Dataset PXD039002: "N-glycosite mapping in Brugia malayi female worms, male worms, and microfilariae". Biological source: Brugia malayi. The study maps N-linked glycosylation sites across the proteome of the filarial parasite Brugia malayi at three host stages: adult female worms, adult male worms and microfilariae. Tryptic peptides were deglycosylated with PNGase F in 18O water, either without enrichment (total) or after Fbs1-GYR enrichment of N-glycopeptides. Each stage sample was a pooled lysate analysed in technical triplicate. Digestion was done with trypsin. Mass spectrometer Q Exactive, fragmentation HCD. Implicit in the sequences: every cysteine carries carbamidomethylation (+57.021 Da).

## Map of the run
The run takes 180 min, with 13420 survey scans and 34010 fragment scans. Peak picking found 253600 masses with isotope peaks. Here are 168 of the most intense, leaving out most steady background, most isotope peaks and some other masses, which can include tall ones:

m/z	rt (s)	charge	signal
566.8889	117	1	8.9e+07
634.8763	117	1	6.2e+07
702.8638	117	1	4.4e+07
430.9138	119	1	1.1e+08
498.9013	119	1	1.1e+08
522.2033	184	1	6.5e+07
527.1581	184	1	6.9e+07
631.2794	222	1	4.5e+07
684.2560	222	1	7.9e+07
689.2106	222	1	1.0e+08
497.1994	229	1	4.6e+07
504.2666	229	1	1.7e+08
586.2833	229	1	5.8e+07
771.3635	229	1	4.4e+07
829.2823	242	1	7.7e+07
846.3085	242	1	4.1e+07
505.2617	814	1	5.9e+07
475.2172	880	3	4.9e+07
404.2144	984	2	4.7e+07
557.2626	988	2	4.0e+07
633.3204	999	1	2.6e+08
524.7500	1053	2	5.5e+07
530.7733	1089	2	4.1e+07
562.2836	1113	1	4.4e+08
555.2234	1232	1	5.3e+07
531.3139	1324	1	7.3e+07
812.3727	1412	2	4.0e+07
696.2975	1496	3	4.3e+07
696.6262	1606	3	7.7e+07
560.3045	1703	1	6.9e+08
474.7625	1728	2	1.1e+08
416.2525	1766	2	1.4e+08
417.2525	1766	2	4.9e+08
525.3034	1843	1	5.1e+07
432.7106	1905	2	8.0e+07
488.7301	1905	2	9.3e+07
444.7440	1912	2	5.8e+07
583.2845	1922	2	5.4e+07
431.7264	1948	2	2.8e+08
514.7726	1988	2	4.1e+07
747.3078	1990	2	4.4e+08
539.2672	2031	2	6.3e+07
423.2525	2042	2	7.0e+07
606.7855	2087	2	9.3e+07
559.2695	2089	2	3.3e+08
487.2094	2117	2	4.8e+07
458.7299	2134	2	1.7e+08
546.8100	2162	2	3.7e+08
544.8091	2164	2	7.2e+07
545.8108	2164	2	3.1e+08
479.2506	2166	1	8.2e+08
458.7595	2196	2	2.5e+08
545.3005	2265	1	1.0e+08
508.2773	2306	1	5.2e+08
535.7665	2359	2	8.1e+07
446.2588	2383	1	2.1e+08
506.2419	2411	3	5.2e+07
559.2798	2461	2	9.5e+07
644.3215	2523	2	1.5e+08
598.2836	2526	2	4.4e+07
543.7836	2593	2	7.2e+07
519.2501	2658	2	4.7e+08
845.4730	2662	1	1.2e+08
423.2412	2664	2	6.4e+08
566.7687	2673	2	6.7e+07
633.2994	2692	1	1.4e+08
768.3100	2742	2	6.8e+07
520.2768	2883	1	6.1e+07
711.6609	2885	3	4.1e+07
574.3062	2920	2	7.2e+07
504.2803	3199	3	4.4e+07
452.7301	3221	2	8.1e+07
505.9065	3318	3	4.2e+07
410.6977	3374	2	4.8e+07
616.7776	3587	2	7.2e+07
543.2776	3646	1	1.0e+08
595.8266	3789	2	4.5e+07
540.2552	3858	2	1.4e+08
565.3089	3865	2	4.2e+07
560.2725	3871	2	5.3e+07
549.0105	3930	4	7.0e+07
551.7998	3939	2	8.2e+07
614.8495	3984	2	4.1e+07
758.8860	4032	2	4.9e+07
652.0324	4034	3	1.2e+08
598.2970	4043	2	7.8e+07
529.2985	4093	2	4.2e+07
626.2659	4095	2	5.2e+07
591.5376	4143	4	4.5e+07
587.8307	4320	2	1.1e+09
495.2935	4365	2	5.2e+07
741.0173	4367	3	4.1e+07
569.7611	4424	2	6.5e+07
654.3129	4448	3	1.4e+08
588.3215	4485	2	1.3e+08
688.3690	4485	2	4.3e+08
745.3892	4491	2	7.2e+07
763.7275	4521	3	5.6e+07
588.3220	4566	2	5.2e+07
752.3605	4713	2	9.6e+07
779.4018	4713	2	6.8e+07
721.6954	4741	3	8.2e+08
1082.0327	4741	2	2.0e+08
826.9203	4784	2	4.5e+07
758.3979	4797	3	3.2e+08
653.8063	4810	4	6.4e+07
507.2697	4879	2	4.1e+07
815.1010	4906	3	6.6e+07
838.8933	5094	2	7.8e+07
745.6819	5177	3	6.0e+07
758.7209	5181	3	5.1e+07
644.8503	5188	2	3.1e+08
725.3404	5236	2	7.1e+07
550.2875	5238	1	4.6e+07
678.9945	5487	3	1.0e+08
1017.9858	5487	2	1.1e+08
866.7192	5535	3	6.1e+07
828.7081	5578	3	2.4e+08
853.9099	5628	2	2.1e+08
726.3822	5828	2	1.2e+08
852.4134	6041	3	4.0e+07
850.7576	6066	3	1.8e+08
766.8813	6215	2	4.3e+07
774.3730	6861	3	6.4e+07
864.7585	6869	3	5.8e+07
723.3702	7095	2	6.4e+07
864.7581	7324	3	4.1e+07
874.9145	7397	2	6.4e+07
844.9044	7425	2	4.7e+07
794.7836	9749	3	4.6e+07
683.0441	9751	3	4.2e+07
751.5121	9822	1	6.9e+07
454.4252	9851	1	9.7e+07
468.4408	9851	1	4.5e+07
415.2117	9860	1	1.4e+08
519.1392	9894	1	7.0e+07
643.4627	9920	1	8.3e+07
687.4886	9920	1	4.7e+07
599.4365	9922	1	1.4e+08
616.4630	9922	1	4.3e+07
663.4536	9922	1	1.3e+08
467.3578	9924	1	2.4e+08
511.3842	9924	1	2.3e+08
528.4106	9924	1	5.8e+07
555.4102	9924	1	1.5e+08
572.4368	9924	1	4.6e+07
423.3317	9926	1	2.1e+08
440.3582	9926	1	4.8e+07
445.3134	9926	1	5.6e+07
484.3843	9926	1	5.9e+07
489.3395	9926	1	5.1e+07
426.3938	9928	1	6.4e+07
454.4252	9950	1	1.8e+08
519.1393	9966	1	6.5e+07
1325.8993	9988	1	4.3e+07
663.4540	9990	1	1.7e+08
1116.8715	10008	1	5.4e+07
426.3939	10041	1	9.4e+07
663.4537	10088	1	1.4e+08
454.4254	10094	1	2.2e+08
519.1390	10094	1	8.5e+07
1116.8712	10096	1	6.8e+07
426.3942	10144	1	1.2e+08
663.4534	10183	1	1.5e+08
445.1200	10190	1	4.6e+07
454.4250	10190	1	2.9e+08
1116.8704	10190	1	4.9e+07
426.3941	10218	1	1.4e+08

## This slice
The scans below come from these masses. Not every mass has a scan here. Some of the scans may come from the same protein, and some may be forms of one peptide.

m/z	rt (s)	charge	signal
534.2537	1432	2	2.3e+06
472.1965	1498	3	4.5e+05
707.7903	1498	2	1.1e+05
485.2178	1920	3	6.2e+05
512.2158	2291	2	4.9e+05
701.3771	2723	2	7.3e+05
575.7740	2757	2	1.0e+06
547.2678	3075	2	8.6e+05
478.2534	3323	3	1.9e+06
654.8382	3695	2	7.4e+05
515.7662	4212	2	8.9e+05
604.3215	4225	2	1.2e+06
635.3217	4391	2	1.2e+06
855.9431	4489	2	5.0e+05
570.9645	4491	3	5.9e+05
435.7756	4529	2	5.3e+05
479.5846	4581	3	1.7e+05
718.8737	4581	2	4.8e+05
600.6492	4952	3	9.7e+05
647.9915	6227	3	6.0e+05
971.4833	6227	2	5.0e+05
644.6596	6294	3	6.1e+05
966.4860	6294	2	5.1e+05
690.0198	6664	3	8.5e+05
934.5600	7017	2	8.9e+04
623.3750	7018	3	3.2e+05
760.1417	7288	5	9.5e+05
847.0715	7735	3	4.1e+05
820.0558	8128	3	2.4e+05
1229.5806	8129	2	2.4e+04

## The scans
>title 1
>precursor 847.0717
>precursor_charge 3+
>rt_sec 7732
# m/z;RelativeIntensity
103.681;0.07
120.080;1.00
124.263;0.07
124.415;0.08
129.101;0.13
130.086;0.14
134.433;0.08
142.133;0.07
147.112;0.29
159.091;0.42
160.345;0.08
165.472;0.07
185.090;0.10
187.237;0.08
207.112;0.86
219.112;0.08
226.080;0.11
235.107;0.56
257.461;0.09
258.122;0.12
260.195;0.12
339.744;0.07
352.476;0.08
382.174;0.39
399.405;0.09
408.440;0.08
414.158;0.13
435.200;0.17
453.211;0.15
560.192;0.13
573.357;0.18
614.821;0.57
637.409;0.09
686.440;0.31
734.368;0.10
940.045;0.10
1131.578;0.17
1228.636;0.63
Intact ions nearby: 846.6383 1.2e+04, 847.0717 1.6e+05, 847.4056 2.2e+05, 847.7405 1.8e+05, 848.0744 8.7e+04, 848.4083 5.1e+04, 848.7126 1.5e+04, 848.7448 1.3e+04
Suggested sequence: SFFAWLSDNQDPSNDEIAELIK
ID confidence: fairly high, 90%
Protein: BMA-SPR-2 (Bma-spr-2, A0A0H5SBS3)
Identified fragments:
120.080: imm F
207.112: a2
1228.636: y11
614.821: y11(2+)
235.107: b2
159.091: imm W
382.174: b3
686.440: y6
147.112: y1
573.357: y5
1131.578: y10
435.200: b4-H2O
453.211: b4
130.086: y1-NH3
414.158: int. DPSN
129.101: y1-H2O
260.195: y2
258.122: int. AW
185.090: int. PS
734.368: b6-H2O
219.112: int. FA

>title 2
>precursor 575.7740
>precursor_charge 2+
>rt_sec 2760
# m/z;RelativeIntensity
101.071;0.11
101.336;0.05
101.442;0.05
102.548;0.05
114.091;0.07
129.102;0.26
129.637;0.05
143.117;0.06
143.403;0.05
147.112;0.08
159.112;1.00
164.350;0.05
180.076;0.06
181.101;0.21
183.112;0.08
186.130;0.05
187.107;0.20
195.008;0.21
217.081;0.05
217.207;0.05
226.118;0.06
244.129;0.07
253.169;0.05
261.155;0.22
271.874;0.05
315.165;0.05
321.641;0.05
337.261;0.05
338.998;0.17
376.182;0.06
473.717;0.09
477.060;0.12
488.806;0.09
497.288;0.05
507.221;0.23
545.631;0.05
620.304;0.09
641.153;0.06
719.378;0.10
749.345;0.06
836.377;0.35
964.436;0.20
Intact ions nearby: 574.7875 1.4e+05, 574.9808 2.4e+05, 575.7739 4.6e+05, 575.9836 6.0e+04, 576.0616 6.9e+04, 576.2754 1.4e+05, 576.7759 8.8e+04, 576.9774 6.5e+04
Suggested sequence: SVQSEIMDNK
ID confidence: high, 99%
Protein: ATP synthase subunit b (Bma-asb-1, A0A0H5S422)
Identified fragments:
159.112: a2
836.377: y7
129.102: y1-H2O
507.221: y4
261.155: y2
964.436: y8
187.107: b2
101.071: imm Q
620.304: y5
473.717: y8-H2O(2+)
147.112: y1
244.129: y2-NH3
749.345: y6
376.182: y3
217.081: int. SE
315.165: b3

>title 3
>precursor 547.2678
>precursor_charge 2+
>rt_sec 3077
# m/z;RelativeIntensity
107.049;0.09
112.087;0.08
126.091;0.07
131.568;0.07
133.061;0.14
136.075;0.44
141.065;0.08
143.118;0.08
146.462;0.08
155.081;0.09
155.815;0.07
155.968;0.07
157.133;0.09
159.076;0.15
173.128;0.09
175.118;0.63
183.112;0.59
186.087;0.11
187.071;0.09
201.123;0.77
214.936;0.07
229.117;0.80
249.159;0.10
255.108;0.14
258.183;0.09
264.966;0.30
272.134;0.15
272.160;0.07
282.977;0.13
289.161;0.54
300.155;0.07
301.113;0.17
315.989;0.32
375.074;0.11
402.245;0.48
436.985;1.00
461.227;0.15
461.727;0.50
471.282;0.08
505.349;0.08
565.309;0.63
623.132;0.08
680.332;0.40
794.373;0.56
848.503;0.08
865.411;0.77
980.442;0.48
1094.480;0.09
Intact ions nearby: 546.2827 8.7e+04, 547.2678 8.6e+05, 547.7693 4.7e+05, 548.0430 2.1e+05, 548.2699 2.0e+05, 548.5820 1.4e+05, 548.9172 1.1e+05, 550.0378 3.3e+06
Suggested sequence: LDANDYLNR
ID confidence: high, 99%
Protein: Bm9751 (Bm9751, A0A1I9G6X3)
Identified fragments:
229.117: b2
865.411: y7
201.123: a2
565.309: y4
175.118: y1
794.373: y6
289.161: y2
980.442: y8
402.245: y3
136.075: imm Y
680.332: y5
301.113: int. DAN
159.076: int. DA-CO
272.134: y2-NH3
186.087: int. AN
187.071: int. DA
112.087: imm R-NH3
300.155: b3
272.160: a3

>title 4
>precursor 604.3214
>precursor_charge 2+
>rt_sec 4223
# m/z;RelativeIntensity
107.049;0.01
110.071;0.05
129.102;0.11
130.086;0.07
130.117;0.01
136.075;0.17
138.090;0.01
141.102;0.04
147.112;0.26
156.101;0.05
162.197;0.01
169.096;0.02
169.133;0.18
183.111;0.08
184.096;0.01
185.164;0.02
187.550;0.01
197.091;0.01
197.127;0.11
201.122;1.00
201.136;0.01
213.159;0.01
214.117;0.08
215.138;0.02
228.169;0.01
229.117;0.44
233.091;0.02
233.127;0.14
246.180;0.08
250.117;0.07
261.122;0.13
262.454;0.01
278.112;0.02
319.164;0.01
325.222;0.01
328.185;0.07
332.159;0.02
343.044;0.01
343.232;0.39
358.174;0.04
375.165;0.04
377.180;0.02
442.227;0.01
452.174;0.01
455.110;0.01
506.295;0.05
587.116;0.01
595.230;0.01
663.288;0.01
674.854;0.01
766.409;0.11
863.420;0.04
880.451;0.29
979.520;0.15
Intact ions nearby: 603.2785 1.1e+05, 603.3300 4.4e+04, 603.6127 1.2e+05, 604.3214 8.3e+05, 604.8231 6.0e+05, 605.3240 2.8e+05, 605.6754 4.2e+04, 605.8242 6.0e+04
Suggested sequence: DLVNYPYPVK
ID confidence: high, 99%
Protein: ATP synthase subunit b (Bma-asb-1, A0A0H5S422)
Identified fragments:
201.122: a2
229.117: b2
343.232: y3
880.451: y7
147.112: y1
169.133: int. PV-CO
136.075: imm Y
979.520: y8
233.127: int. YP-CO
261.122: int. YP
766.409: y6
197.127: int. PV
129.102: y1-H2O
214.117: int. VN
246.180: y2
130.086: y1-NH3
250.117: int. NY-CO
328.185: b3
506.295: y4
358.174: int. PYP
375.165: int. NYP
863.420: y7-NH3
278.112: int. NY
185.164: int. LV-CO
377.180: int. VNY
442.227: b4
325.222: y3-H2O
228.169: y2-H2O
213.159: int. LV

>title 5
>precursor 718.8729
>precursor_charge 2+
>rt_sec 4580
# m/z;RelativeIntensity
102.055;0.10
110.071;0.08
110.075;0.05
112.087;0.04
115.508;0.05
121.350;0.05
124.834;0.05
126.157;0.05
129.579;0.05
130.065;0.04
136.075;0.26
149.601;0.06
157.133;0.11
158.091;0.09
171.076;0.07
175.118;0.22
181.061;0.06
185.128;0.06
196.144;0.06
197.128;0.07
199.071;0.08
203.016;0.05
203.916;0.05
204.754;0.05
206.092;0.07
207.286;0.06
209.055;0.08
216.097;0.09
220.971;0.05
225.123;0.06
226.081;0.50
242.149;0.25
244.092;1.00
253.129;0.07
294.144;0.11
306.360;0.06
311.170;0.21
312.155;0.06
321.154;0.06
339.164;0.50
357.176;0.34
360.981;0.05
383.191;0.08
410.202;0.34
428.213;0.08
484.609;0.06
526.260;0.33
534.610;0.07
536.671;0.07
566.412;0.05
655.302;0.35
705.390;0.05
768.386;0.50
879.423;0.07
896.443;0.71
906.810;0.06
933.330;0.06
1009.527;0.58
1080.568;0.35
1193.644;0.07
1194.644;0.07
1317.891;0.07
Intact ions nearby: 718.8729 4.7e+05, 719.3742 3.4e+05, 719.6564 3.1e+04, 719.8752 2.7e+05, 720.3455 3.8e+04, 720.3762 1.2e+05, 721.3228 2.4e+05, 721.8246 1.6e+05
Suggested sequence: ENLALQLESTYR
ID confidence: high, 99%
Protein: ATP synthase subunit b (Bma-asb-1, A0A0H5S422)
Identified fragments:
244.092: b2
896.443: y7
1009.527: y8
226.081: b2-H2O
339.164: b3-H2O
768.386: y6
655.302: y5
1080.568: y9
357.176: b3
410.202: b4-H2O
526.260: y4
136.075: imm Y
242.149: int. LQ
175.118: y1
157.133: int. LA-CO
102.055: a1
216.097: a2
158.091: y1-NH3
428.213: b4
879.423: y7-NH3
1194.644: y10+i
1193.644: y10
321.154: y2-NH3
185.128: int. LA
112.087: imm R-NH3

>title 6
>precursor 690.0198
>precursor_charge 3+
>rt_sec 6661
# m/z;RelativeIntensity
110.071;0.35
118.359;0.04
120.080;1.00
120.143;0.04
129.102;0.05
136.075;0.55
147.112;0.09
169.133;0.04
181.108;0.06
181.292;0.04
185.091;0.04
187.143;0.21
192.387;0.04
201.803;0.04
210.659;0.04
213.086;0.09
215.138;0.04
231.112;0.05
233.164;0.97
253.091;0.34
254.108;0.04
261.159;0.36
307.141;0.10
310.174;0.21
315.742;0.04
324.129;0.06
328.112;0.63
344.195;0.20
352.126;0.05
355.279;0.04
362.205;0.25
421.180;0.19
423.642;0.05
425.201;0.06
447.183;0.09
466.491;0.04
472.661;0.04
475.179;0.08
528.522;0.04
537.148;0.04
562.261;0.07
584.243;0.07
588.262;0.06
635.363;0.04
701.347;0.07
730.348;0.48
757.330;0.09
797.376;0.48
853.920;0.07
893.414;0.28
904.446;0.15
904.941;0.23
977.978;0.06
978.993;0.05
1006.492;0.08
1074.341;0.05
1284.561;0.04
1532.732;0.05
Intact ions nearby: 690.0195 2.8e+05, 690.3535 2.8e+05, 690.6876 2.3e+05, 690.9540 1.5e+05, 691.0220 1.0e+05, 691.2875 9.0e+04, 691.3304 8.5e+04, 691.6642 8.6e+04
Suggested sequence: IFTLPDDFLLYPAHDYK
ID confidence: high, 99%
Protein: Persulfide dioxygenase ETHE1, mitochondrial (bma-ethe-1, A0A0K0J6E1)
Identified fragments:
120.080: imm F
233.164: a2
328.112: int. PDD
136.075: imm Y
730.348: y6
797.376: y13(2+)
261.159: b2
110.071: imm H
253.091: int. HD
893.414: y7
362.205: b3
904.941: y15(2+)+i
187.143: int. TL-CO
310.174: y2
344.195: b3-H2O
421.180: int. PAHD
904.446: y15(2+)
147.112: y1
213.086: int. PD
1006.492: y8
475.179: int. PDDF
853.920: y14(2+)
584.243: int. PAHDY
701.347: int. PDDFLL
562.261: y4
588.262: int. PDDFL
977.978: y16(2+)
324.129: int. AHD
425.201: y3
129.102: y1-H2O
185.091: int. PD-CO
215.138: int. TL

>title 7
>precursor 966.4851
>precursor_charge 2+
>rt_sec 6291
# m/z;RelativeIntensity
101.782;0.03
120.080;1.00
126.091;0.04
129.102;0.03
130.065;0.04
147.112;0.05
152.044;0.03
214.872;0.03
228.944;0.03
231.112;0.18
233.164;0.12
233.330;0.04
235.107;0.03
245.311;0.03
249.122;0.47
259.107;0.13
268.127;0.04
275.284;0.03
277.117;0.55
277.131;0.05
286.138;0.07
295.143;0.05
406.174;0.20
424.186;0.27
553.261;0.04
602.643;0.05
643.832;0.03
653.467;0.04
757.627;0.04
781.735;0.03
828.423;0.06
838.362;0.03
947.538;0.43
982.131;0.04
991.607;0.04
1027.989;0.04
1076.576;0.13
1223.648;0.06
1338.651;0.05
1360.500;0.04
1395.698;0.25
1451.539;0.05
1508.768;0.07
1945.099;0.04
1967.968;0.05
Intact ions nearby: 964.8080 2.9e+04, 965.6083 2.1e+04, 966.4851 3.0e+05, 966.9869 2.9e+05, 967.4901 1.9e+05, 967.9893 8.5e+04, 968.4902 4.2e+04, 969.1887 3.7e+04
Suggested sequence: EFFLGDFEPTSTTTVIK
ID confidence: fairly high, 90%
Protein: BMA-SPR-2 (Bma-spr-2, A0A0H5SBS3)
Identified fragments:
120.080: imm F
277.117: b2
249.122: a2
947.538: y9
424.186: b3
1395.698: y13
406.174: b3-H2O
259.107: b2-H2O
1076.576: y10
1508.768: y14
286.138: int. LGD
1223.648: y11
828.423: y15(2+)
147.112: y1
295.143: int. FF
129.102: y1-H2O
838.362: b7-H2O

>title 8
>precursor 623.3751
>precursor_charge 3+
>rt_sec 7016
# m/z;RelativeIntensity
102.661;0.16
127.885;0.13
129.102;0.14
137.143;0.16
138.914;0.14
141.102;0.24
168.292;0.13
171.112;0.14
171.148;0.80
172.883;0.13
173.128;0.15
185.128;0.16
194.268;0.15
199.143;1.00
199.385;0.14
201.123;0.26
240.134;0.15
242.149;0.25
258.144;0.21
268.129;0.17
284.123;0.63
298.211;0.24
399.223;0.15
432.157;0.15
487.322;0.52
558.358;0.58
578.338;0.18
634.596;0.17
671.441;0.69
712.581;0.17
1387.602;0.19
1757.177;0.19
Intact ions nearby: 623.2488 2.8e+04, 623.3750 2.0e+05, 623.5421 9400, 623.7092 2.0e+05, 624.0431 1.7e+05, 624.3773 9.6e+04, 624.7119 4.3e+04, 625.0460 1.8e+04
Suggested sequence: VVVTTTLPADSILAVLQK
ID confidence: fairly high, 90%
Protein: Copper transport protein ATOX1 (Bma-cuc-1, A0A158Q1J9)
Identified fragments:
199.143: b2
171.148: a2
671.441: y6
284.123: int. PAD
558.358: y5
487.322: y4
201.123: int. VT
242.149: int. LQ
298.211: b3
258.144: y2-NH3
185.128: int. LA
173.128: int. VT-CO
171.112: int. AV
129.102: y1-H2O

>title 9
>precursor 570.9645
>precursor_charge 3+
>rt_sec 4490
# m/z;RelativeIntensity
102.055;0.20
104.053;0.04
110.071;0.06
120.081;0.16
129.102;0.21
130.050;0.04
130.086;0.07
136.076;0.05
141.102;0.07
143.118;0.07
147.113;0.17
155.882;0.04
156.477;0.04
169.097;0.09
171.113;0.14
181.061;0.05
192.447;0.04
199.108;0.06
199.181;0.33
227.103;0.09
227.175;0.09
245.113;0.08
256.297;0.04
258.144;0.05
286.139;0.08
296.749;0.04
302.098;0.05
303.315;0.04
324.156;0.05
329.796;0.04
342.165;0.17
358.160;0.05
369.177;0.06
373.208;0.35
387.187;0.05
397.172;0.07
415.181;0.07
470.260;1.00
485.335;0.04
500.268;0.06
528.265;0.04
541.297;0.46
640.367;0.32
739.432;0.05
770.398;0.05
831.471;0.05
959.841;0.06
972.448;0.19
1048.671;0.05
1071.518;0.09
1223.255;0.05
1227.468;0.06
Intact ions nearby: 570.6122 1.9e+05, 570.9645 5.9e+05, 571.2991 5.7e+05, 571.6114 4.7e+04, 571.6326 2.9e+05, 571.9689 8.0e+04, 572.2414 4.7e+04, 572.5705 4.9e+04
Suggested sequence: LLEDGLESDVVAPPEK
ID confidence: high, 99%
Protein: Bm5037 (Bm5037, A0A0H5SSD3)
Identified fragments:
470.260: y4
541.297: y5
373.208: y3
199.181: a2
640.367: y6
129.102: y1-H2O
102.055: imm E
972.448: b9
147.113: y1
171.113: int. GL
169.097: int. AP
227.103: int. PE
227.175: b2
1071.518: b10
286.139: int. DGL
130.086: y1-NH3
415.181: int. LEDG
141.102: int. AP-CO
143.118: int. GL-CO
199.108: int. PE-CO
500.268: a5
324.156: int. PPE
258.144: y2-H2O
358.160: int. LED
739.432: y7
770.398: b7
302.098: int. EDG
387.187: int. GLES
528.265: b5

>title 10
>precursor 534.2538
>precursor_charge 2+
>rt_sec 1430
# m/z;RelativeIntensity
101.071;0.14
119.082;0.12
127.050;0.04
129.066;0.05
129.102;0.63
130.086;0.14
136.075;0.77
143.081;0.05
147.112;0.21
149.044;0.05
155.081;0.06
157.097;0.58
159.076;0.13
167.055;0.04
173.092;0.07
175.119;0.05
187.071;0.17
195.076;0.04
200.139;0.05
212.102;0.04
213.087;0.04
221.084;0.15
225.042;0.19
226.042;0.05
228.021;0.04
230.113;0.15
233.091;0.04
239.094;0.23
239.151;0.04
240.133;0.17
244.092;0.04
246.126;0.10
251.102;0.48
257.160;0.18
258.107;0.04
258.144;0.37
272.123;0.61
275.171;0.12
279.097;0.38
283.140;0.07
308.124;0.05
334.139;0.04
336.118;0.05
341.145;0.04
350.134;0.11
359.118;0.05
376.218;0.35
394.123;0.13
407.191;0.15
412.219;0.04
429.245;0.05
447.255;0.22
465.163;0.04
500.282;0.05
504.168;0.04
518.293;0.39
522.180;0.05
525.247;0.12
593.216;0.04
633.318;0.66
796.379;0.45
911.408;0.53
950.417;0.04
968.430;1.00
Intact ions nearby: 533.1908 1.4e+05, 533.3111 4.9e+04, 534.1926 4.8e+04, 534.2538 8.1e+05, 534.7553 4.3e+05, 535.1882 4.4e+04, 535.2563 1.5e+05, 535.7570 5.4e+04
Suggested sequence: VGDYDAATQK
ID confidence: high, 99%
Protein: BMA-SPR-2 (Bma-spr-2, A0A0H5SBS3)
Identified fragments:
968.430: y9
136.075: imm Y
633.318: y6
129.102: a2
272.123: b3
157.097: b2
911.408: y8
251.102: int. DY-CO
796.379: y7
518.293: y5
279.097: int. DY
258.144: y2-NH3
376.218: y3
447.255: y4
147.112: y1
257.160: y2-H2O
187.071: int. DA
230.113: int. TQ
101.071: imm Q
130.086: y1-NH3
394.123: int. DYD
159.076: int. DA-CO
525.247: prec-H2O(2+)
275.171: y2
350.134: int. YDA
173.092: int. AT
155.081: int. AT-H2O
500.282: y5-H2O
336.118: int. GDY
143.081: int. AA
429.245: y4-H2O
258.107: int. DAA
950.417: y9-H2O
212.102: int. TQ-H2O
465.163: int. DYDA

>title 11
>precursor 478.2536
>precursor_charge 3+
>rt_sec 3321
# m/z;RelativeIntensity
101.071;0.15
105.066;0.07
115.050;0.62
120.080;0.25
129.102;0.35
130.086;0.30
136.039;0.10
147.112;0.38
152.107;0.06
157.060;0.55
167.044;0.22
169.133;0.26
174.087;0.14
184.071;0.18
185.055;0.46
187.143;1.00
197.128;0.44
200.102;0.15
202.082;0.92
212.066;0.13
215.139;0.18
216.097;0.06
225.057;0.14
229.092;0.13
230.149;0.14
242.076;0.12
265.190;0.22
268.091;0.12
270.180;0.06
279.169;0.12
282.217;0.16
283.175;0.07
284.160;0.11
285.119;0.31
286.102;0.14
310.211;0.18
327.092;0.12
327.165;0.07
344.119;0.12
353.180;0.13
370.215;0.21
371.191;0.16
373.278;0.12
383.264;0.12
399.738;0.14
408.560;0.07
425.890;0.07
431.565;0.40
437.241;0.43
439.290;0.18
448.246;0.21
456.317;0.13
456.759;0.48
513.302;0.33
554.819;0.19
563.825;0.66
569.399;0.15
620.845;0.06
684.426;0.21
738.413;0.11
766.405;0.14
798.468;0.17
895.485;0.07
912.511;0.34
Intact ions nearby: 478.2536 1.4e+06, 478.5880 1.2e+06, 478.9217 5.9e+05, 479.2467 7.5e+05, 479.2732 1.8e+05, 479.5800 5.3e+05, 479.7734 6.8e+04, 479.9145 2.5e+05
Suggested sequence: unknown

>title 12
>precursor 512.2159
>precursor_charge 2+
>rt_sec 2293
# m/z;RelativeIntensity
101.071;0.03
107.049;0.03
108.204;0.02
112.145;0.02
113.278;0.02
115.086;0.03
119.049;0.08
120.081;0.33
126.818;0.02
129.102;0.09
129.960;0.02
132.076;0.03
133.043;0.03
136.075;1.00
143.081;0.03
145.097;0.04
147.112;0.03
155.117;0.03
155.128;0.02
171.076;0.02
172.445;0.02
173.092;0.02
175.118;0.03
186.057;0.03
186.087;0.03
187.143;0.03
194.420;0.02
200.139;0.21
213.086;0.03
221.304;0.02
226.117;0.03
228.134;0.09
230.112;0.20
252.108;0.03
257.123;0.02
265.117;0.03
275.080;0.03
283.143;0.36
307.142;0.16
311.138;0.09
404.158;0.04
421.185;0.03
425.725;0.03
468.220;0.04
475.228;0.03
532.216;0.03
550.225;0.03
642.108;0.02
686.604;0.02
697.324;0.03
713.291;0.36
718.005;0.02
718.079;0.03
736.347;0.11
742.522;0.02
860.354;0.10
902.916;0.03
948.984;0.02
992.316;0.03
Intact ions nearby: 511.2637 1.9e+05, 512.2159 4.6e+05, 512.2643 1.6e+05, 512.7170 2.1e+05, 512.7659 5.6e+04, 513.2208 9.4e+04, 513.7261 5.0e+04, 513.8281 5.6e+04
Suggested sequence: YFYENCK
ID confidence: high, 99%
Protein: ATP synthase subunit b (Bma-asb-1, A0A0H5S422)
Identified fragments:
136.075: imm Y
283.143: a2
713.291: y5
120.081: imm F
307.142: y2
860.354: y6
311.138: b2
129.102: y1-H2O
404.158: y3-NH3
275.080: int. NC
550.225: y4
133.043: imm C(cam)
421.185: y3
147.112: y1
532.216: y4-H2O

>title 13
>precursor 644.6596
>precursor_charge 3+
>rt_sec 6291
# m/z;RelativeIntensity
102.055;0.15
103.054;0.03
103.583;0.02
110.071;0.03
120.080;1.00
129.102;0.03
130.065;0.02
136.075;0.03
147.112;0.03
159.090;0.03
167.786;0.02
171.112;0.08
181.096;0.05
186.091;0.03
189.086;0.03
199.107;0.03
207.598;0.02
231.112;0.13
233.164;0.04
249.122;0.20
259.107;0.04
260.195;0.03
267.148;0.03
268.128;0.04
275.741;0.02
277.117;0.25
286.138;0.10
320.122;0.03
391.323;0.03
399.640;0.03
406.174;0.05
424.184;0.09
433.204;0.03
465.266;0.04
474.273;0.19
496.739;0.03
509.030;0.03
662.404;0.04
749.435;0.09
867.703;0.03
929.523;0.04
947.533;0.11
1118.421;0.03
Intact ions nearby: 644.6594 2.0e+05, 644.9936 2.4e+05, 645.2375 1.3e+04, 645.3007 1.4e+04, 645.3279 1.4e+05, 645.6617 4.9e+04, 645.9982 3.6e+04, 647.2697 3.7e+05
The same neutral mass as scan 7, at another charge and at about the same time. The peaks in common include scan 7's b2, b3, y1 and y9.
Suggested sequence: EFFLGDFEPTSTTTVIK
ID confidence: fairly high, 90%
Protein: BMA-SPR-2 (Bma-spr-2, A0A0H5SBS3)
Identified fragments:
120.080: imm F
277.117: b2
249.122: a2
474.273: y9(2+)
102.055: a1
947.533: y9
286.138: int. LGD
749.435: y7
424.184: b3
171.112: int. LG
406.174: b3-H2O
181.096: int. PT-H2O
929.523: y9-H2O
259.107: b2-H2O
662.404: y6
465.266: y9-H2O(2+)
320.122: int. GDF
260.195: y2
199.107: int. PT
433.204: int. FLGD
147.112: y1
129.102: y1-H2O
189.086: int. TS

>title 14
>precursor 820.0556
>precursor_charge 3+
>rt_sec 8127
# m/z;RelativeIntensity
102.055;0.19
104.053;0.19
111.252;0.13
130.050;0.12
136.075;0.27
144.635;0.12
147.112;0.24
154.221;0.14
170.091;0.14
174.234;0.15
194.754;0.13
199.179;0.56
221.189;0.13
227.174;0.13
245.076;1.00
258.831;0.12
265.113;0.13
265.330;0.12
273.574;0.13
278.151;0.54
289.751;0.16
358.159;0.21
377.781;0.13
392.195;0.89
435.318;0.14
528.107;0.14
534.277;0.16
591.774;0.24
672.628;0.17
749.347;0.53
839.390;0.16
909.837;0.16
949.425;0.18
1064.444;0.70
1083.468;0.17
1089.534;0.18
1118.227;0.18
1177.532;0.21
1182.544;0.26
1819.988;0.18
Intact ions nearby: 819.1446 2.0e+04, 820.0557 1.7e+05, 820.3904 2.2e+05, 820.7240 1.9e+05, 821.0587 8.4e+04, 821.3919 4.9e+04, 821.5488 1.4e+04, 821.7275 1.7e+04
Suggested sequence: IIGFDEYMNVVLDEAEEVNMK
ID confidence: high, 99%
Protein: Small nuclear ribonucleoprotein E (bma-snr-6, A0A0K0IZG6)
Identified fragments:
245.076: int. DE
392.195: y3
1064.444: y9
199.179: a2
278.151: y2
749.347: y6
136.075: imm Y
1182.544: b10
147.112: y1
1177.532: y10
358.159: int. LDE
102.055: imm E
104.053: imm M
949.425: y8
1083.468: b9
227.174: b2

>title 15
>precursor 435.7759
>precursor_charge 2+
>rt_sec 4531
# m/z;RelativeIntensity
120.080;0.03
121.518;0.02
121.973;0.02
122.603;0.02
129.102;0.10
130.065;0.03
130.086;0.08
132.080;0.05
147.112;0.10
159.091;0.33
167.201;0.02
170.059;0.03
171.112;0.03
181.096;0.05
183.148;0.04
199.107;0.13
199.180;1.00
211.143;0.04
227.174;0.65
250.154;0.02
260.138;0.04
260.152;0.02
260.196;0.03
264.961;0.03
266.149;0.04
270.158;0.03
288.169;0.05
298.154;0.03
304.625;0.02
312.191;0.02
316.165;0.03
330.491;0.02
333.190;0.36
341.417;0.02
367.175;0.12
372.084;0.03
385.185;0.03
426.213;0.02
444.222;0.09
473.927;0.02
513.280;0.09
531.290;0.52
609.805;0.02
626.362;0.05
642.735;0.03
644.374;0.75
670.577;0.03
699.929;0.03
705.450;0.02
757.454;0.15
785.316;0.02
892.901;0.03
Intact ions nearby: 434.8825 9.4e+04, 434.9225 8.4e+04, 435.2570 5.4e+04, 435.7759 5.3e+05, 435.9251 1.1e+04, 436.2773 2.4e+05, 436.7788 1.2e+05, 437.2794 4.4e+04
Suggested sequence: ILLPTWK
ID confidence: high, 98%
Protein: Bm5037 (Bm5037, A0A0H5SSD3)
Identified fragments:
199.180: a2
644.374: y5
227.174: b2
531.290: y4
333.190: y2
159.091: imm W
757.454: y6
199.107: int. PT
367.175: int. PTW-H2O
129.102: y1-H2O
147.112: y1
513.280: y4-H2O
130.086: y1-NH3
626.362: y5-H2O
181.096: int. PT-H2O
183.148: int. LP-CO
211.143: int. LP
266.149: y4(2+)
385.185: int. PTW
171.112: int. PT-CO
316.165: y2-NH3
312.191: int. LPT

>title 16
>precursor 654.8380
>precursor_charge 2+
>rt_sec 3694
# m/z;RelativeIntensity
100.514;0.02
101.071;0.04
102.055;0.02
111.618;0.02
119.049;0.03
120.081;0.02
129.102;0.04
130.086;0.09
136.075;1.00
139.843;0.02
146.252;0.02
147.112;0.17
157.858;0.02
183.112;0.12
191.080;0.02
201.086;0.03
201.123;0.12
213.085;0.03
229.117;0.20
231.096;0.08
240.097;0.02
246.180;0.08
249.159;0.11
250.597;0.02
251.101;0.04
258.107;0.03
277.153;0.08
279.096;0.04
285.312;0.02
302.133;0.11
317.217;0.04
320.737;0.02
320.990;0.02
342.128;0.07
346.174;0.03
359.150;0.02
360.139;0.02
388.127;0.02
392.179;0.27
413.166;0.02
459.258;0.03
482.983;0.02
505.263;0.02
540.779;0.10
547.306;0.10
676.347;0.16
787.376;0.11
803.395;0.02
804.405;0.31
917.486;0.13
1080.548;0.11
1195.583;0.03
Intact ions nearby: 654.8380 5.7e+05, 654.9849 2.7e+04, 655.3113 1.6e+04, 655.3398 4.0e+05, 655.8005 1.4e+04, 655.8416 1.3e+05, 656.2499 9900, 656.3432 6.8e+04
Suggested sequence: LDYLQETEAVK
ID confidence: high, 99%
Protein: ATP synthase subunit b (Bma-asb-1, A0A0H5S422)
Identified fragments:
136.075: imm Y
804.405: y7
392.179: b3
229.117: b2
147.112: y1
676.347: y6
917.486: y8
201.123: a2
1080.548: y9
302.133: int. TEA
787.376: y7-NH3
249.159: int. YL-CO
540.779: y9(2+)
547.306: y5
130.086: y1-NH3
246.180: y2
231.096: int. ET
277.153: int. YL
342.128: int. ETE-H2O
317.217: y3
279.096: int. DY
101.071: imm Q
129.102: y1-H2O
251.101: int. DY-CO
1195.583: y10
213.085: int. ET-H2O
258.107: int. QE
201.086: int. EA
102.055: imm E
505.263: b4
240.097: int. QE-H2O
360.139: int. ETE

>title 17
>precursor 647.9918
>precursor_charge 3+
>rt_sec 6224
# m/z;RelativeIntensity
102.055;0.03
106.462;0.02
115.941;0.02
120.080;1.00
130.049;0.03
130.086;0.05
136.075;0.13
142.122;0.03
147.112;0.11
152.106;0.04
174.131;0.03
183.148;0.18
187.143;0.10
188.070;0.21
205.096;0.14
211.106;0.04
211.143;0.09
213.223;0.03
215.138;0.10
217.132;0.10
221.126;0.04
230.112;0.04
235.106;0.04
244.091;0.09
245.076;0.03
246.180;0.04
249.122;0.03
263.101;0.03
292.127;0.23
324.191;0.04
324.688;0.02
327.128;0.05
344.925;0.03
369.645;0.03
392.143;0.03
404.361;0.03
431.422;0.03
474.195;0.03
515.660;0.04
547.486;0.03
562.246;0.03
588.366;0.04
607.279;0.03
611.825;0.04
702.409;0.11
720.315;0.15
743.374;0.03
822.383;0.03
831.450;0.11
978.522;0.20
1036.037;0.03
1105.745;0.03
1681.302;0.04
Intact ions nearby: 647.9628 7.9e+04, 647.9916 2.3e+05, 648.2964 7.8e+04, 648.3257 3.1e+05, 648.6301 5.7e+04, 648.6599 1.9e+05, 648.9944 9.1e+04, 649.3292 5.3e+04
Suggested sequence: LTFDENPFFENTQLVK
ID confidence: high, 99%
Protein: BMA-SPR-2 (Bma-spr-2, A0A0H5SBS3)
Identified fragments:
120.080: imm F
978.522: y8
720.315: b6
147.112: y1
702.409: y6
831.450: y7
187.143: a2
215.138: b2
244.091: int. EN
130.086: y1-NH3
246.180: y2
230.112: int. TQ
235.106: int. FD-CO
221.126: int. TF-CO
588.366: y5
611.825: y10(2+)
102.055: imm E
249.122: int. TF
263.101: int. FD
245.076: int. DE
392.143: int. FDE

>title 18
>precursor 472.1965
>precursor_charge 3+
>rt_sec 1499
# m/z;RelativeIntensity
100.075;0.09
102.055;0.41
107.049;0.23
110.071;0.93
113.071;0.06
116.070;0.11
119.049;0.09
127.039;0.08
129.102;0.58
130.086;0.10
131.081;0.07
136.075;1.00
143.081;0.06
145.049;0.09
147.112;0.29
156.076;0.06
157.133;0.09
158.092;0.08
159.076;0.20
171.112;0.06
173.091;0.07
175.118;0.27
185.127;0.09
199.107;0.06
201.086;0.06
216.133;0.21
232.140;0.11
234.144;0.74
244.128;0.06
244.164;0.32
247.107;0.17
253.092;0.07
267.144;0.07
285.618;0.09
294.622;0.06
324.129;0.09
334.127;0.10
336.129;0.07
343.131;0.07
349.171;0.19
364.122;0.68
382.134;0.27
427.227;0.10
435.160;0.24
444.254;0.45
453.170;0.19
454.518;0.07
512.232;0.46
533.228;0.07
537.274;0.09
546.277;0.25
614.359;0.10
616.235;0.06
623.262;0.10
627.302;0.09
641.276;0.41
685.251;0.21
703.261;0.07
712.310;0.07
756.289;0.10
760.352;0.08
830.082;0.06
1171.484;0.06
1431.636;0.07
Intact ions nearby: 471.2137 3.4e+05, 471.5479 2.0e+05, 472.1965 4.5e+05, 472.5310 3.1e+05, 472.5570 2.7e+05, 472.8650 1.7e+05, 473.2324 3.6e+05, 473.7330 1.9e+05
Suggested sequence: EDHAYSAEYDSK
ID confidence: high, 99%
Protein: Bm5037 (Bm5037, A0A0H5SSD3)
Identified fragments:
136.075: imm Y
110.071: imm H
234.144: y2
364.122: b3-H2O
129.102: y1-H2O
512.232: y4
641.276: y5
102.055: a1
147.112: y1
382.134: b3
435.160: b4-H2O
216.133: y2-H2O
685.251: b6-H2O
159.076: int. SA
453.170: b4
349.171: y3
130.086: y1-NH3
756.289: b7-H2O
623.262: y5-H2O
324.129: int. DHA
712.310: y6
343.131: b6-H2O(2+)
703.261: b6
131.081: int. SA-CO
173.091: int. AE-CO
253.092: int. DH
201.086: int. AE
616.235: b5

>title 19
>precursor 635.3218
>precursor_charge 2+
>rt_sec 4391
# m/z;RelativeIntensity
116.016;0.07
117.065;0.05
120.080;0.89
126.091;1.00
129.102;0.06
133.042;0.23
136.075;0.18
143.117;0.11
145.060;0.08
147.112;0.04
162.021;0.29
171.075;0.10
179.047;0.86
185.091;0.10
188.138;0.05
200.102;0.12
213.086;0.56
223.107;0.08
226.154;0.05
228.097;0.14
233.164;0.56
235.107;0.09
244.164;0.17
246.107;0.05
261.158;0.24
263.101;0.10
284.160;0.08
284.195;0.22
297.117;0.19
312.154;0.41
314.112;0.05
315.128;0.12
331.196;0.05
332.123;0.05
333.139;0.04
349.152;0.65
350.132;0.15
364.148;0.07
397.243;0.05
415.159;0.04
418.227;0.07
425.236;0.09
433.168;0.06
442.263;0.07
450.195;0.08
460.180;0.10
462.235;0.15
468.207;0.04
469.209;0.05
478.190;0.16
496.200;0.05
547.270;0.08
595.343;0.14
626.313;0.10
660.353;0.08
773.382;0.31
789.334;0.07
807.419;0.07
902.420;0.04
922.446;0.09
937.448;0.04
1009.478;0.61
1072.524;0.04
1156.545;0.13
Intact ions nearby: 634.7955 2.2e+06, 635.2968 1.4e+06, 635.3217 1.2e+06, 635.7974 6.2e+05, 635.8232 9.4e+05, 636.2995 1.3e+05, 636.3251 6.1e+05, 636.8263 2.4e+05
Suggested sequence: IFSDFIESSPK
ID confidence: high, 99%
Protein: Bm5037 (Bm5037, A0A0H5SSD3)
Identified fragments:
120.080: imm F
1009.478: y9
233.164: a2
261.158: b2
244.164: y2
350.132: int. FSD
1156.545: y10
626.313: prec-H2O(2+)
922.446: y8
660.353: y6
547.270: y5
418.227: y4
807.419: y7
129.102: y1-H2O
331.196: y3
226.154: y2-H2O
332.123: int. FSD-H2O
147.112: y1

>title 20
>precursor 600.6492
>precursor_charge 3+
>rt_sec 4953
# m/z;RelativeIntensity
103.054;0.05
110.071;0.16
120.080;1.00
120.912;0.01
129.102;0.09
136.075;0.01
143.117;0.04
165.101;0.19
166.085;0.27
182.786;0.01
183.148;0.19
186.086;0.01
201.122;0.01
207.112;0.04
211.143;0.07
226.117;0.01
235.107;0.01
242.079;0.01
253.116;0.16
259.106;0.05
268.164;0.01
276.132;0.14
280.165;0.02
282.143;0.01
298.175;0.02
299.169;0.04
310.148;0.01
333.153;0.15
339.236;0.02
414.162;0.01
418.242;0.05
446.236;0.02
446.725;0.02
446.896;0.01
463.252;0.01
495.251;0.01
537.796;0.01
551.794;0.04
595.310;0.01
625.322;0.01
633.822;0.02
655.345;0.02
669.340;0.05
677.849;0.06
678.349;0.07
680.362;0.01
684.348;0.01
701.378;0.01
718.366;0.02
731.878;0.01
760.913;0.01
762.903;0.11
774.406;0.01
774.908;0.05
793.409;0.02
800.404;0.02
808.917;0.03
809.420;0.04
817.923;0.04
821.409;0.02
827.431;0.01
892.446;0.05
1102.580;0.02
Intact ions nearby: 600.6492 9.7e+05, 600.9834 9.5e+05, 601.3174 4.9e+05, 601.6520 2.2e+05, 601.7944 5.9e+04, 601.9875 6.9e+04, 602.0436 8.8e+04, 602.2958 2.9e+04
Suggested sequence: FQGIPLKDETHAPISF
ID confidence: fairly high, 90%
Protein: ATP synthase subunit b (Bma-asb-1, A0A0H5S422)
Identified fragments:
120.080: imm F
166.085: y1
183.148: int. IP-CO
110.071: imm H
253.116: y2
333.153: b3
276.132: b2
762.903: y14(2+)
211.143: int. IP
678.349: y12(2+)+i
677.849: y12(2+)
669.340: b12(2+)
418.242: a4
259.106: b2-NH3
809.420: b15-H2O(2+)+i
817.923: b15(2+)
299.169: int. QGI
808.917: b15-H2O(2+)
446.236: b4
633.822: b11(2+)
298.175: int. PIS
339.236: int. PLK
280.165: int. PIS-H2O
684.348: int. PLKDET
463.252: y4
774.406: b14(2+)
186.086: int. QG
201.122: int. IS
268.164: int. GIP
310.148: int. THA
235.107: y2-H2O

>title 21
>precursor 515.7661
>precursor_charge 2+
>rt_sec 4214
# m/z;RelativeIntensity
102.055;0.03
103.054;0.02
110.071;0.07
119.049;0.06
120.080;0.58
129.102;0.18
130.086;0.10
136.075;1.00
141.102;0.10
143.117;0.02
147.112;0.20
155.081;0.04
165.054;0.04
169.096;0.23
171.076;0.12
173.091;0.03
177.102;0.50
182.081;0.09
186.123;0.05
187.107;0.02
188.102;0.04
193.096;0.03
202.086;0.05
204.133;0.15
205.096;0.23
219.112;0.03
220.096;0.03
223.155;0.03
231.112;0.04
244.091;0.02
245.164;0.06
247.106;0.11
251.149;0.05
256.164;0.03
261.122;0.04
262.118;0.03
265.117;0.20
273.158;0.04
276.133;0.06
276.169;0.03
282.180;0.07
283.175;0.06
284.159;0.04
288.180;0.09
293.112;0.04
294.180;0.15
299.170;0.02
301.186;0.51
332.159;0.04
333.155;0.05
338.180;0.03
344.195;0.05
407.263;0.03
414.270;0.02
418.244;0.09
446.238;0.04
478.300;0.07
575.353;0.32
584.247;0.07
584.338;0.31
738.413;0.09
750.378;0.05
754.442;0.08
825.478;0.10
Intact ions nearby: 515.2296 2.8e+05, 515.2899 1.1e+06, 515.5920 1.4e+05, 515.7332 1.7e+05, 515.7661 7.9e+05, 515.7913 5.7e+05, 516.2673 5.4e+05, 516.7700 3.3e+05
Suggested sequence: EYYPAIFK
ID confidence: high, 99%
Protein: ATP synthase subunit b (Bma-asb-1, A0A0H5S422)
Identified fragments:
136.075: imm Y
120.080: imm F
575.353: y5
169.096: int. PA
265.117: a2
147.112: y1
129.102: y1-H2O
294.180: y2
141.102: int. PA-CO
130.086: y1-NH3
738.413: y6
288.180: y5(2+)
478.300: y4
282.180: int. PAI
332.159: int. YPA
293.112: b2
261.122: int. YP
276.169: y2-H2O
407.263: y3
102.055: a1

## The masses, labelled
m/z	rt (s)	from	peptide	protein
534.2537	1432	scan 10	VGDYDAATQK	Bma-spr-2
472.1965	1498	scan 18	EDHAYSAEYDSK	Bm5037 (A0A0H5SSD3)
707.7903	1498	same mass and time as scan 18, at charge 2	EDHAYSAEYDSK	Bm5037 (A0A0H5SSD3)
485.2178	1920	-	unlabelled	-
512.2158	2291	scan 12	YFYENCK	Bma-asb-1
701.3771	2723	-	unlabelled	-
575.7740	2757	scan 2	SVQSEIMDNK	Bma-asb-1
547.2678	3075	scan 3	LDANDYLNR	Bm9751 (A0A1I9G6X3)
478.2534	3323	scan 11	unlabelled	-
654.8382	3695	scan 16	LDYLQETEAVK	Bma-asb-1
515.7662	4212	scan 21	EYYPAIFK	Bma-asb-1
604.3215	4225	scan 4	DLVNYPYPVK	Bma-asb-1
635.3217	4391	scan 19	IFSDFIESSPK	Bm5037 (A0A0H5SSD3)
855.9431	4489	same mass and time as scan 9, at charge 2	LLEDGLESDVVAPPEK	Bm5037 (A0A0H5SSD3)
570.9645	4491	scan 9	LLEDGLESDVVAPPEK	Bm5037 (A0A0H5SSD3)
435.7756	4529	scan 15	ILLPTWK	Bm5037 (A0A0H5SSD3)
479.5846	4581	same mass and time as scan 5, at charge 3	ENLALQLESTYR	Bma-asb-1
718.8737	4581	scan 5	ENLALQLESTYR	Bma-asb-1
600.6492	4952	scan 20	FQGIPLKDETHAPISF	Bma-asb-1
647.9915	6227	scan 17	LTFDENPFFENTQLVK	Bma-spr-2
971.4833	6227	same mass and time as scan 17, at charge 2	LTFDENPFFENTQLVK	Bma-spr-2
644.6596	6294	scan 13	EFFLGDFEPTSTTTVIK	Bma-spr-2
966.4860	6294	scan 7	EFFLGDFEPTSTTTVIK	Bma-spr-2
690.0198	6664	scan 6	IFTLPDDFLLYPAHDYK	bma-ethe-1
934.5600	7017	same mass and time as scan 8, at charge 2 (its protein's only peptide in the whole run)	VVVTTTLPADSILAVLQK	Bma-cuc-1 (rests on one peptide)
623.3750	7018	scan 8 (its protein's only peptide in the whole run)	VVVTTTLPADSILAVLQK	Bma-cuc-1 (rests on one peptide)
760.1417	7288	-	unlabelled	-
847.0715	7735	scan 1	SFFAWLSDNQDPSNDEIAELIK	Bma-spr-2
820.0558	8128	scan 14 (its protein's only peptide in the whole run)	IIGFDEYMNVVLDEAEEVNMK	bma-snr-6 (rests on one peptide)
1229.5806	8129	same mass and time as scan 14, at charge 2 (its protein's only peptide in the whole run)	IIGFDEYMNVVLDEAEEVNMK	bma-snr-6 (rests on one peptide)

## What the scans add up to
- Scans 1, 7, 10, 13 and 17: 4 peptides of BMA-SPR-2 (Bma-spr-2, A0A0H5SBS3). These scans cover residues 22-31, 127-159 and 186-207 of its 252 residues.
- Scans 2, 4, 5, 12, 16, 20 and 21: 7 peptides of ATP synthase subunit b (Bma-asb-1, A0A0H5S422). These scans cover residues 62-77, 104-113, 189-195, 231-250, 264-274 and 289-298 of its 320 residues.
- Scans 9, 15, 18 and 19: 4 peptides of Bm5037 (Bm5037, A0A0H5SSD3). These scans cover residues 41-56, 128-138 and 242-260 of its 350 residues.